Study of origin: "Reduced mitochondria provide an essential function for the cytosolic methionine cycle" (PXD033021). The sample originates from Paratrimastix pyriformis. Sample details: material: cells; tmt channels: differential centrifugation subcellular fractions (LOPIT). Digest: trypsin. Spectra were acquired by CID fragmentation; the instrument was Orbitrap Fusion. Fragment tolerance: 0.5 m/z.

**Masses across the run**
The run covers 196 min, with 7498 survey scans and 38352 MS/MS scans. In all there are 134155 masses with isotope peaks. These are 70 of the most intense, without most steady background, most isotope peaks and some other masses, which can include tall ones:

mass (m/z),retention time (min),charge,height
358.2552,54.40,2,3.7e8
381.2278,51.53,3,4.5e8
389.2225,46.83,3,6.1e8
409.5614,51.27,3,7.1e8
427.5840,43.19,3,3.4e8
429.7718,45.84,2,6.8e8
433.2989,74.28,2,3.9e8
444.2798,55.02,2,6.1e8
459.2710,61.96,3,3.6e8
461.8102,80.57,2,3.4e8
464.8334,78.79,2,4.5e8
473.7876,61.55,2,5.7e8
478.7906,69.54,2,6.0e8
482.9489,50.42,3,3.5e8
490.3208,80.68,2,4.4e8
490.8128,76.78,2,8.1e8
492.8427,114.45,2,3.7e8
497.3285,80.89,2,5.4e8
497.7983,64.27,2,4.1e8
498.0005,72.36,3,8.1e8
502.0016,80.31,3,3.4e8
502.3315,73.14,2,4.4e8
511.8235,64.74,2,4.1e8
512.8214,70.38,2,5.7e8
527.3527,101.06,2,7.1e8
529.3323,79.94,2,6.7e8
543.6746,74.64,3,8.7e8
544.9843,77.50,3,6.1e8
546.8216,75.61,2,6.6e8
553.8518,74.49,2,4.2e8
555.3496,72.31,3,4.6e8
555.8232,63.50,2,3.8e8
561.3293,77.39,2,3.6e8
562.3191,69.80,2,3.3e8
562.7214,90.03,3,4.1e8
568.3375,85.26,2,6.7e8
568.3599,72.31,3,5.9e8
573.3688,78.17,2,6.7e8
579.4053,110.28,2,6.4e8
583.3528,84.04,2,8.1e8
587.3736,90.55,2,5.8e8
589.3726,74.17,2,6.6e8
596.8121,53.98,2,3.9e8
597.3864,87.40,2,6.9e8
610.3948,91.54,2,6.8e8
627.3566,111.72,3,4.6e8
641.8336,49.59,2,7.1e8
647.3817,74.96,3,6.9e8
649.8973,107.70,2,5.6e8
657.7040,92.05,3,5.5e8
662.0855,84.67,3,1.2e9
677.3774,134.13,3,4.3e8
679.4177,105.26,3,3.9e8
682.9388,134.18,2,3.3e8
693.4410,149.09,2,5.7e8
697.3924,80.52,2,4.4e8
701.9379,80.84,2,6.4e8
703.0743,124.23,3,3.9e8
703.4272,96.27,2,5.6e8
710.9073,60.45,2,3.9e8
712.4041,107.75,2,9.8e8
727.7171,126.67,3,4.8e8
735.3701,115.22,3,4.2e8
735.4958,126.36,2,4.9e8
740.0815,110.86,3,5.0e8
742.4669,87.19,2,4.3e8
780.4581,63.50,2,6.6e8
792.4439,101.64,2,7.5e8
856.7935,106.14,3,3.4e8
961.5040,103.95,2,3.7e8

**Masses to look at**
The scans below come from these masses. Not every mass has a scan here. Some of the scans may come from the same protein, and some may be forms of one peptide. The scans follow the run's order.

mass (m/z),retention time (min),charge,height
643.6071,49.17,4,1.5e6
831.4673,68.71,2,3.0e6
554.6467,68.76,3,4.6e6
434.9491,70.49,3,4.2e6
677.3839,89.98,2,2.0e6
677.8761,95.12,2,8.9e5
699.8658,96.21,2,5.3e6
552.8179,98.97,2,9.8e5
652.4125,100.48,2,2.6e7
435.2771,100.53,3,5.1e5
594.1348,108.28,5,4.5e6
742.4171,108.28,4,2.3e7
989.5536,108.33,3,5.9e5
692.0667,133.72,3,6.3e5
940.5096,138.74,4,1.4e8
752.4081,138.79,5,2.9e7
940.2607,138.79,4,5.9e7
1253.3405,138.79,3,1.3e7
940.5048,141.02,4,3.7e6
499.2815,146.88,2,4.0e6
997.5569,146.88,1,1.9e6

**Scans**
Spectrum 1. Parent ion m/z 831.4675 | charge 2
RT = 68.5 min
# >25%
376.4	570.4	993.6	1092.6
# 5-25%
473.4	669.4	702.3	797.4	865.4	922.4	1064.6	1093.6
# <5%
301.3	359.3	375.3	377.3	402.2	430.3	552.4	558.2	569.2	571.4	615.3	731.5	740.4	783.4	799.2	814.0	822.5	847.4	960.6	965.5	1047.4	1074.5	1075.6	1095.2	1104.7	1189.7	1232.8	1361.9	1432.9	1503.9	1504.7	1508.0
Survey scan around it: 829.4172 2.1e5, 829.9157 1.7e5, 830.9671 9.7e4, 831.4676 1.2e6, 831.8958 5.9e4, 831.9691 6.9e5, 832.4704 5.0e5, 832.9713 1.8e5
Peptide call: [TMT6plex]-AEQGSYGAVPPK[TMT6plex]
Confidence: 99%
Alternative assignments: none found
Fragment annotation: 376.4 [y1+], 377.3 [y1+ M+1], 430.3 [b2+], 473.4 [y2+], 552.4 [y3-H2O+], 558.2 [b3+], 570.4 [y3+], 571.4 [y3+ M+1], 615.3 [b4+], 669.4 [y4+], 702.3 [b5+], 797.4 [y6+], 822.5 [precursor-H2O++], 865.4 [b6+], 922.4 [b7+], 960.6 [y7+], 965.5 [a8+], 993.6 [b8+], 1064.6 [a9+], 1092.6 [b9+], 1093.6 [b9+ M+1], 1104.7 [y9+]

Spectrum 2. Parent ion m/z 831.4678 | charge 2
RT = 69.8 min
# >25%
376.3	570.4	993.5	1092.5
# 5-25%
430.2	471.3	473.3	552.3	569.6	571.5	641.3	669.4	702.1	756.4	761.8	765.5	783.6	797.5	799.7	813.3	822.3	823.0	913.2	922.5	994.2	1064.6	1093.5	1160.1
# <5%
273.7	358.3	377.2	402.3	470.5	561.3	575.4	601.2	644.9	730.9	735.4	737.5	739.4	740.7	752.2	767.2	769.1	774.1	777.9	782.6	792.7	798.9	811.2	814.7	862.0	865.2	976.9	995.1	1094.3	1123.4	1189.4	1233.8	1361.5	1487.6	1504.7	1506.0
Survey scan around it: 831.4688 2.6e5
Same precursor as scan 1. The peaks in common include that scan's b7+, b8+, b9+, y1+, y2+, y3+, y4+ and y6+.
Peptide call: [TMT6plex]-AEQGSYGAVPPK[TMT6plex]
Confidence: 99%
Alternative assignments: none found
Fragment annotation: 358.3 [y1-H2O+], 376.3 [y1+], 377.2 [y1+ M+1], 402.3 [a2+], 430.2 [b2+], 473.3 [y2+], 552.3 [y3-H2O+], 570.4 [y3+], 571.5 [y3+ M+1], 669.4 [y4+], 797.5 [y6+], 822.3 [precursor-H2O++], 922.5 [b7+], 993.5 [b8+], 1064.6 [a9+], 1092.5 [b9+], 1093.5 [b9+ M+1]

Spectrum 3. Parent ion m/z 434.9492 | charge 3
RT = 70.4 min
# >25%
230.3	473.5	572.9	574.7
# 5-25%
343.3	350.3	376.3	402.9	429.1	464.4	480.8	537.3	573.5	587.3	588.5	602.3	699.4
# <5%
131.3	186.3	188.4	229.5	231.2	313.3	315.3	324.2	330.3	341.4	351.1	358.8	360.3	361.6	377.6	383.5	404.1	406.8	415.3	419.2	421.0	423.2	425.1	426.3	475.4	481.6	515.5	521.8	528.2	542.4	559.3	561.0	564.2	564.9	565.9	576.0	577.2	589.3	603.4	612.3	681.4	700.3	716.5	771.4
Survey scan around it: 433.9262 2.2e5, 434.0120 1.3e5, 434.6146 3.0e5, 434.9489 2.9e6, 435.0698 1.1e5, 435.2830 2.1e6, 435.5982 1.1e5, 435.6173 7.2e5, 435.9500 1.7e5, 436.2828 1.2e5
Peptide call: [TMT6plex]-IMLPSRK[TMT6plex]
Confidence: 98%
Alternative assignments: none found
Fragment annotation: 343.3 [b1+], 376.3 [y1+], 415.3 [y5++], 429.1 [precursor-H2O+++], 464.4 [b6++], 480.8 [y6++], 559.3 [a3+], 587.3 [b3+], 588.5 [b3+ M+1]

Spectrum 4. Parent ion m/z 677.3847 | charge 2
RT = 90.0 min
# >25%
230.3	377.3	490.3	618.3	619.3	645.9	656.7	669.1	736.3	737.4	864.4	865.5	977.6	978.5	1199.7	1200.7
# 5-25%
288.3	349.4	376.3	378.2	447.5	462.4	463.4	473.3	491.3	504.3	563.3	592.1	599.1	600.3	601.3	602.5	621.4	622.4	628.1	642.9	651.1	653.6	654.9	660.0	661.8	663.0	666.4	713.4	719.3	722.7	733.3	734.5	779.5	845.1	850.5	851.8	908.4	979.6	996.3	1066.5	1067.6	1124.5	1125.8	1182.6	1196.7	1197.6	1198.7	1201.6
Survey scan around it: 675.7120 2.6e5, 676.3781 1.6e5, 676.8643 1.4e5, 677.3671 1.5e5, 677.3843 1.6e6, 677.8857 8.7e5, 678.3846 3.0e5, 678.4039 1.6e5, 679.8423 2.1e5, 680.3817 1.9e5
Peptide call: [TMT6plex]-FIMDNGAK[TMT6plex]
Confidence: 99%
Alternative assignments: none found
Fragment annotation: 349.4 [a1+], 376.3 [y1+], 377.3 [b1+], 447.5 [y2+], 462.4 [a2+], 473.3 [b2-NH3+], 490.3 [b2+], 504.3 [y3+], 601.3 [y4-NH3+], 602.5 [y4-NH3+ M+1], 618.3 [y4+], 621.4 [b3+], 733.3 [y5+], 736.3 [b4+], 850.5 [b5+], 864.4 [y6+], 977.6 [y7+], 978.5 [b7+], 979.6 [b7+ M+1]

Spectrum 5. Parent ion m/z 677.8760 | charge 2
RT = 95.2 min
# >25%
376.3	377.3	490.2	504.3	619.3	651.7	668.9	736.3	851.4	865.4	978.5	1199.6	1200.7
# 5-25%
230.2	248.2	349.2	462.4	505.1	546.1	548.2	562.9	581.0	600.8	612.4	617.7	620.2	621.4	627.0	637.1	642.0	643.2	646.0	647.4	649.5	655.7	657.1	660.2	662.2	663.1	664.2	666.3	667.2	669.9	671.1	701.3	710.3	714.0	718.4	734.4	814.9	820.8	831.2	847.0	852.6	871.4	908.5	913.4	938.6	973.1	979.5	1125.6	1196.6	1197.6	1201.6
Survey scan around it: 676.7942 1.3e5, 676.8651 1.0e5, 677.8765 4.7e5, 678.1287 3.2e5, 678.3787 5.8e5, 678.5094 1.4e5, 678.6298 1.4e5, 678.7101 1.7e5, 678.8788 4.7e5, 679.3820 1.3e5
Compared with scan 4, this peptide measures about 0.98 Da heavier. Recurring here: that scan's b1+, b2+, b3+, b4+, y1+ and y3+.
Peptide call: [TMT6plex]-FIMDN[Deamidated]GAK[TMT6plex]
Confidence: 99%
Alternative assignments: none found
Fragment annotation: 349.2 [a1+], 376.3 [y1+], 377.3 [b1+], 462.4 [a2+], 490.2 [b2+], 504.3 [y3+], 505.1 [y3+ M+1], 619.3 [y4+], 620.2 [y4+ M+1], 621.4 [b3+], 668.9 [precursor-H2O++], 718.4 [b4-H2O+], 734.4 [y5+], 736.3 [b4+], 851.4 [b5+], 865.4 [y6+], 908.5 [b6+], 978.5 [y7+], 979.5 [b7+]

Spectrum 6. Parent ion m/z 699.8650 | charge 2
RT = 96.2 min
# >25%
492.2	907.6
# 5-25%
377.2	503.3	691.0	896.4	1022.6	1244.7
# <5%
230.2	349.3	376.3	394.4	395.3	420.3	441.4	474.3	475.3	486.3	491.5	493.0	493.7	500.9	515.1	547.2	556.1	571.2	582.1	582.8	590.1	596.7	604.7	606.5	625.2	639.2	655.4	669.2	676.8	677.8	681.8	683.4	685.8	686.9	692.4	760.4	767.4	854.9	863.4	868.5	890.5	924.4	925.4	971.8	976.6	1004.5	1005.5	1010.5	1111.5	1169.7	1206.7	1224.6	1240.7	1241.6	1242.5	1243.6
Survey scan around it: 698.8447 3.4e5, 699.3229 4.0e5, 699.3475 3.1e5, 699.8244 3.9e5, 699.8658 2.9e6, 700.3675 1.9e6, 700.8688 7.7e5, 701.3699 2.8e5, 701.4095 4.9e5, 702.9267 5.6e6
Peptide call: [TMT6plex]-FN[Deamidated]FQENTIR
Confidence: 99%
Alternative assignments: none found
Fragment annotation: 349.3 [a1+], 377.2 [b1+], 492.2 [b2+], 503.3 [y4+], 691.0 [precursor-H2O++], 767.4 [b4+], 896.4 [b5+], 907.6 [y7+], 1004.5 [y8-H2O+], 1010.5 [b6+], 1022.6 [y8+], 1111.5 [b7+], 1224.6 [b8+]

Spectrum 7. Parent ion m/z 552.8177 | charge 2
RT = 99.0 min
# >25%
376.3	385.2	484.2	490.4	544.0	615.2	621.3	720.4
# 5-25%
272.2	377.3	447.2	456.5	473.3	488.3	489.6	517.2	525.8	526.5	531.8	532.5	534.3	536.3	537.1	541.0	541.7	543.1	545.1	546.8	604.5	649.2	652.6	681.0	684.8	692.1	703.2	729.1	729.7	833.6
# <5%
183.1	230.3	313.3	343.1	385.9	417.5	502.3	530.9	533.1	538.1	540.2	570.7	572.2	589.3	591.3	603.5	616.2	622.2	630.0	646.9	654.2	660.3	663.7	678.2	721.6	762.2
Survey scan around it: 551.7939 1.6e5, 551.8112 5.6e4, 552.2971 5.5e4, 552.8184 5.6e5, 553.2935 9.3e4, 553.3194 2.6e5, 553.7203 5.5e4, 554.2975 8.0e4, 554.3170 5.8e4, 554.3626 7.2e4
Peptide call: [Acetyl]-SAAIVMNK[TMT6plex]
Confidence: 99%
Alternative assignments: none found
Fragment annotation: 183.1 [b2-H2O+], 272.2 [b3+], 376.3 [y1+], 377.3 [y1+ M+1], 385.2 [b4+], 473.3 [y2-NH3+], 484.2 [b5+], 490.4 [y2+], 544.0 [precursor-H2O++], 604.5 [y3-NH3+], 615.2 [b6+], 616.2 [b6+ M+1], 621.3 [y3+], 622.2 [y3+ M+1], 720.4 [y4+], 833.6 [y5+]

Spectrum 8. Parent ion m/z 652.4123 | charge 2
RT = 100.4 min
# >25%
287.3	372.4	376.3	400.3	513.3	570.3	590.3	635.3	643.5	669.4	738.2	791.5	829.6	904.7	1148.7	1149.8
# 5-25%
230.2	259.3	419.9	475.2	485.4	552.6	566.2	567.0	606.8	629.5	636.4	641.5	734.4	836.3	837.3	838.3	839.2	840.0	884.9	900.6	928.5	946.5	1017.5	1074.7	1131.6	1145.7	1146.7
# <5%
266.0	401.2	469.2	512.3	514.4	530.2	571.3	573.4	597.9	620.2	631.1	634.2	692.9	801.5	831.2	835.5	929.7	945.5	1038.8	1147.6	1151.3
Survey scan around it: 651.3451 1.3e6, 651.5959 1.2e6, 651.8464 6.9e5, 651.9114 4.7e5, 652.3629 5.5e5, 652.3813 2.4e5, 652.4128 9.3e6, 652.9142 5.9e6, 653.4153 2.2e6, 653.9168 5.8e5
Peptide call: [TMT6plex]-GILGVC[Carbamidomethyl]VK[TMT6plex]
Confidence: 99%
Alternative assignments: none found
Fragment annotation: 259.3 [a1+], 287.3 [b1+], 372.4 [a2+], 376.3 [y1+], 400.3 [b2+], 401.2 [b2+ M+1], 475.2 [y2+], 485.4 [a3+], 513.3 [b3+], 514.4 [b3+ M+1], 570.3 [b4+], 571.3 [b4+ M+1], 635.3 [y3+], 636.4 [y3+ M+1], 641.5 [a5+], 643.5 [precursor-H2O++], 669.4 [b5+], 734.4 [y4+], 791.5 [y5+], 801.5 [a6+], 829.6 [b6+], 900.6 [a7+], 904.7 [y6+], 928.5 [b7+], 1017.5 [y7+]

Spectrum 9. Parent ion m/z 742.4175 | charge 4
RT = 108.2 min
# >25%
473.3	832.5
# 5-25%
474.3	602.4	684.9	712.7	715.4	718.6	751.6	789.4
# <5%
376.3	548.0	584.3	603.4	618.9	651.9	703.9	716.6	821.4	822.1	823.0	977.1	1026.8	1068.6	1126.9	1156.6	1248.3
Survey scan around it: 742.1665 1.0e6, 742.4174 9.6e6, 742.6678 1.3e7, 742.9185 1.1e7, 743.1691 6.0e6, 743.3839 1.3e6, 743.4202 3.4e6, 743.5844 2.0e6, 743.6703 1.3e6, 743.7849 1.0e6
Peptide call: [TMT6plex]-EHPDGK[TMT6plex]DYLQPDVVTVLEPK[TMT6plex]
Confidence: 90%
Alternative assignments: none found
Fragment annotation: 376.3 [y1+], 473.3 [y2+], 474.3 [y2+ M+1], 602.4 [y3+], 603.4 [y3+ M+1], 618.9 [b12+++], 651.9 [b13+++], 684.9 [b14+++], 712.7 [b15-H2O+++], 715.4 [y4+], 751.6 [b16+++], 789.4 [b17+++], 821.4 [b10++], 832.5 [b18+++]

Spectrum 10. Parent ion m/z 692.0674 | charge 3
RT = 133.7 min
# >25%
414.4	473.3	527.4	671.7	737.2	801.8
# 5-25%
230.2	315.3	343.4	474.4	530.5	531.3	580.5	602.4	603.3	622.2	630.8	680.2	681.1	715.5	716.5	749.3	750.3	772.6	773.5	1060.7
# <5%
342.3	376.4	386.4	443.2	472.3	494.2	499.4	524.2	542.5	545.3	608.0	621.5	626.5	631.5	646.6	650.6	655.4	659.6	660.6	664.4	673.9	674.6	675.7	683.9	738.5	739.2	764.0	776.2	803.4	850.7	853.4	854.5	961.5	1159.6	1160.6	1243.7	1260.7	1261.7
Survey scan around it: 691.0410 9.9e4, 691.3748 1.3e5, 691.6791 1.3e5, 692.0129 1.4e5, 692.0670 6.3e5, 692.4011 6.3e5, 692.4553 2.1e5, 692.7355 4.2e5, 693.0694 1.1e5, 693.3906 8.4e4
Relative to scan 9, this peptide measures about 892.46 Da lighter. Shared peaks include that scan's y1+, y2+, y3+ and y4+.
Peptide call: [TMT6plex]-DYLQPDVVTVLEPK[TMT6plex]
Confidence: 99%
Alternative assignments: none found
Fragment annotation: 376.4 [y1+], 473.3 [y2+], 474.4 [y2+ M+1], 530.5 [b7++], 580.5 [b8++], 602.4 [y3+], 621.5 [b3+], 630.8 [b9++], 671.7 [b10-H2O++], 680.2 [b10++], 715.5 [y4+], 716.5 [y4+ M+1], 737.2 [b11++], 801.8 [b12++], 961.5 [b6+], 1060.7 [b7+], 1159.6 [b8+], 1160.6 [b8+ M+1], 1260.7 [b9+]

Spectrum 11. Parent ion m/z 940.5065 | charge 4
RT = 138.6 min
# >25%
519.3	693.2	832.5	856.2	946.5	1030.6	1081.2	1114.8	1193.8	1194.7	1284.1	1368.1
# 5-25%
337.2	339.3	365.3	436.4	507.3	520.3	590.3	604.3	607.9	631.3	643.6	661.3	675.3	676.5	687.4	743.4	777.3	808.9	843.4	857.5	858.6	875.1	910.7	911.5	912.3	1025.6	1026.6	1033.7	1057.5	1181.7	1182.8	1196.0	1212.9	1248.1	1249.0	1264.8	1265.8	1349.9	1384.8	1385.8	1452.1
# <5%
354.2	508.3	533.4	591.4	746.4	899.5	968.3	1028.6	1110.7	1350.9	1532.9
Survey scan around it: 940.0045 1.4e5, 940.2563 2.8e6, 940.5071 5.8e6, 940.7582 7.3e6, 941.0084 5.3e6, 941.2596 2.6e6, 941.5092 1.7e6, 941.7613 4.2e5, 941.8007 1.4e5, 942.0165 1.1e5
Peptide call: [TMT6plex]-FASHPN[Deamidated]PAYAVPAPVAAPAPAPVAAPAPAPVAAPQQF
Confidence: 55%
Alternative assignments: none found
Fragment annotation: 507.3 [a3+], 519.3 [y4+], 520.3 [y4+ M+1], 590.3 [y5+], 661.3 [y6+], 693.2 [b11++], 743.4 [y7-NH3+], 777.3 [b13++], 857.5 [y8+], 858.6 [y8+ M+1], 946.5 [b17++], 1025.6 [y10+], 1026.6 [y10+ M+1], 1030.6 [b19++], 1114.8 [b21++], 1193.8 [y12+], 1194.7 [y12+ M+1], 1212.9 [b23++], 1248.1 [b24++], 1264.8 [y13+], 1265.8 [y13+ M+1], 1284.1 [b25++], 1368.1 [b27++], 1452.1 [b29++]

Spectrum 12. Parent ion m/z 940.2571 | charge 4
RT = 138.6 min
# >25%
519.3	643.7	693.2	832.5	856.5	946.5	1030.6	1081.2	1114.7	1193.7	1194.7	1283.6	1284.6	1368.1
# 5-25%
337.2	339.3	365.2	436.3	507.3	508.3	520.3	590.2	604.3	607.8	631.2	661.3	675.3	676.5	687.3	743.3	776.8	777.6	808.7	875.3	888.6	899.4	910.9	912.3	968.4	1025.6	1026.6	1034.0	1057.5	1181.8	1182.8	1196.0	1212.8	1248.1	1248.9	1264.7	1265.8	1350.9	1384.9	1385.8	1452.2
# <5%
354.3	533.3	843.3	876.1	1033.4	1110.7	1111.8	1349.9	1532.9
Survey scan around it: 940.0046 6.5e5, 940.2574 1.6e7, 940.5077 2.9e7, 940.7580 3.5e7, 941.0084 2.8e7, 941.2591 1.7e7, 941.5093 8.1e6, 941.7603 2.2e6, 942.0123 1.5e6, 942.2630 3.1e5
Peptide call: [TMT6plex]-FASHPNPAYAVPAPVAAPAPAPVAAPAPAPVAAPQQF
Confidence: 90%
Alternative assignments: none found
Fragment annotation: 507.3 [a3+], 519.3 [y4+], 520.3 [y4+ M+1], 590.2 [y5+], 607.8 [b9++], 643.7 [b10++], 661.3 [y6+], 693.2 [b11++], 743.3 [y7-NH3+], 875.3 [b15++], 910.9 [b16++], 1025.6 [y10+], 1026.6 [y10+ M+1], 1193.7 [y12+], 1194.7 [y12+ M+1], 1248.1 [b24++], 1264.7 [y13+], 1283.6 [b25++], 1384.9 [b11+], 1385.8 [b11+ M+1]

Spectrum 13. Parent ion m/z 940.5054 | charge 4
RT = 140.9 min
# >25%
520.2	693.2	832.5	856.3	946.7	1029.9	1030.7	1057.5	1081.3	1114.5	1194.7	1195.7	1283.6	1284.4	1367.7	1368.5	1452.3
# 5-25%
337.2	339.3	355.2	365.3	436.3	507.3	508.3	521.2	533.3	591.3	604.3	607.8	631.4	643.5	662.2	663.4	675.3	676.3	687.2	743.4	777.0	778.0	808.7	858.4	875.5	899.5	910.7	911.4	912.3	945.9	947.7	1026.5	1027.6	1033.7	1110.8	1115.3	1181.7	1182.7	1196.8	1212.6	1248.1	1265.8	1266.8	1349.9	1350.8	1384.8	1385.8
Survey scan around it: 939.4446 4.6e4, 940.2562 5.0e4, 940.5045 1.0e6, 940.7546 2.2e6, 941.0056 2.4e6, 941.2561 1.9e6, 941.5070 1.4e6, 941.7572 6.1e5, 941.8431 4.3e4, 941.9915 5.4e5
Peptide call: [TMT6plex]-FASHPNPAYAVPAPVAAPAPAPVAAPAPAPVAAPQQ[Deamidated]F
Confidence: 45%
Alternative assignments: [TMT6plex]-FASHPNPAYAVPAPVAAPAPAPVAAPAPAPVAAPQ[Deamidated]QF [40%]
The site of the modification is ambiguous.
Fragment annotation (best match): 507.3 [a3+], 520.2 [y4+], 521.2 [y4+ M+1], 591.3 [y5+], 607.8 [b9++], 643.5 [b10++], 662.2 [y6+], 693.2 [b11++], 743.4 [y7-H2O+], 777.0 [b13++], 858.4 [y8+], 910.7 [b16++], 911.4 [y9-H2O+], 945.9 [b17++], 1026.5 [y10+], 1027.6 [y10+ M+1], 1029.9 [b19++], 1114.5 [b21++], 1194.7 [y12+], 1195.7 [y12+ M+1], 1212.6 [b23++], 1248.1 [b24++], 1265.8 [y13+], 1283.6 [b25++], 1367.7 [b11-NH3+ or b27++], 1384.8 [b11+], 1385.8 [b11+ M+1]

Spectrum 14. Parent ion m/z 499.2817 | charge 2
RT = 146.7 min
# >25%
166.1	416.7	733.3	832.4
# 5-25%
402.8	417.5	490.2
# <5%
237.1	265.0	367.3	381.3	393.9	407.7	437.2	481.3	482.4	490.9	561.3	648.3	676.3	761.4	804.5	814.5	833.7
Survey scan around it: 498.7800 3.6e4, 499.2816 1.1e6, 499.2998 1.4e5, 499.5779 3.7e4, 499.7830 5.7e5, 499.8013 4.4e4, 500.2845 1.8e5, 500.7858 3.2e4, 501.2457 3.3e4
Peptide call: [TMT6plex]-FIADGVF
Confidence: 99%
Alternative assignments: none found
Fragment annotation: 166.1 [y1+], 265.0 [y2+], 561.3 [b3+], 676.3 [b4+], 733.3 [b5+], 814.5 [b6-H2O+], 832.4 [b6+]

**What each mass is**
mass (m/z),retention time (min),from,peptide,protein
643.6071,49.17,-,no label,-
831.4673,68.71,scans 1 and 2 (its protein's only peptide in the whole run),[TMT6plex]-AEQGSYGAVPPK[TMT6plex],Integral membrane protein (A0ABQ8UU03) (rests on one peptide)
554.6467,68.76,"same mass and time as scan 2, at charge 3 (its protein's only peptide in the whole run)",[TMT6plex]-AEQGSYGAVPPK[TMT6plex],Integral membrane protein (A0ABQ8UU03) (rests on one peptide)
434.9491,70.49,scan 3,[TMT6plex]-IMLPSRK[TMT6plex],40S ribosomal protein S3 (A0ABQ8ULE9)
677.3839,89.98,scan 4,[TMT6plex]-FIMDNGAK[TMT6plex],40S ribosomal protein S3 (A0ABQ8ULE9)
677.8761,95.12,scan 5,[TMT6plex]-FIMDN[Deamidated]GAK[TMT6plex],40S ribosomal protein S3 (A0ABQ8ULE9)
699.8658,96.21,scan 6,[TMT6plex]-FN[Deamidated]FQENTIR,40S ribosomal protein S3 (A0ABQ8ULE9)
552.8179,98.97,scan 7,[Acetyl]-SAAIVMNK[TMT6plex],40S ribosomal protein S3 (A0ABQ8ULE9)
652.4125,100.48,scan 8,[TMT6plex]-GILGVC[Carbamidomethyl]VK[TMT6plex],40S ribosomal protein S3 (A0ABQ8ULE9)
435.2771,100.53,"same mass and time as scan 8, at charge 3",[TMT6plex]-GILGVC[Carbamidomethyl]VK[TMT6plex],40S ribosomal protein S3 (A0ABQ8ULE9)
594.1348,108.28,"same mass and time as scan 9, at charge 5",[TMT6plex]-EHPDGK[TMT6plex]DYLQPDVVTVLEPK[TMT6plex],40S ribosomal protein S3 (A0ABQ8ULE9)
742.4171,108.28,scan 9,[TMT6plex]-EHPDGK[TMT6plex]DYLQPDVVTVLEPK[TMT6plex],40S ribosomal protein S3 (A0ABQ8ULE9)
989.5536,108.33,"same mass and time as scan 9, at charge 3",[TMT6plex]-EHPDGK[TMT6plex]DYLQPDVVTVLEPK[TMT6plex],40S ribosomal protein S3 (A0ABQ8ULE9)
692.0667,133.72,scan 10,[TMT6plex]-DYLQPDVVTVLEPK[TMT6plex],40S ribosomal protein S3 (A0ABQ8ULE9)
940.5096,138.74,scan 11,[TMT6plex]-FASHPN[Deamidated]PAYAVPAPVAAPAPAPVAAPAPAPVAAPQQF (uncertain),"40S ribosomal protein S3 (A0ABQ8ULE9), if the peptide is right"
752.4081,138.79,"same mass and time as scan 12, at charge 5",[TMT6plex]-FASHPNPAYAVPAPVAAPAPAPVAAPAPAPVAAPQQF,40S ribosomal protein S3 (A0ABQ8ULE9)
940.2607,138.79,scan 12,[TMT6plex]-FASHPNPAYAVPAPVAAPAPAPVAAPAPAPVAAPQQF,40S ribosomal protein S3 (A0ABQ8ULE9)
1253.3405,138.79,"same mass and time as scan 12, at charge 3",[TMT6plex]-FASHPNPAYAVPAPVAAPAPAPVAAPAPAPVAAPQQF,40S ribosomal protein S3 (A0ABQ8ULE9)
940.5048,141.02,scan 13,[TMT6plex]-FASHPNPAYAVPAPVAAPAPAPVAAPAPAPVAAPQQ[Deamidated]F (site uncertain),40S ribosomal protein S3 (A0ABQ8ULE9)
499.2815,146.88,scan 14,[TMT6plex]-FIADGVF,40S ribosomal protein S3 (A0ABQ8ULE9)
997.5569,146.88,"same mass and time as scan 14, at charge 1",[TMT6plex]-FIADGVF,40S ribosomal protein S3 (A0ABQ8ULE9)

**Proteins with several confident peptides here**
- Scans 3, 4, 5, 6, 7, 8, 9, 10, 12, 13 and 14: 9 peptides of 40S ribosomal protein S3 (PAPYR_4798, A0ABQ8ULE9). These scans cover residues 2-9, 13-19, 79-87, 127-134, 182-216 and 228-264 of its 264 residues. Scan 11 may belong here too.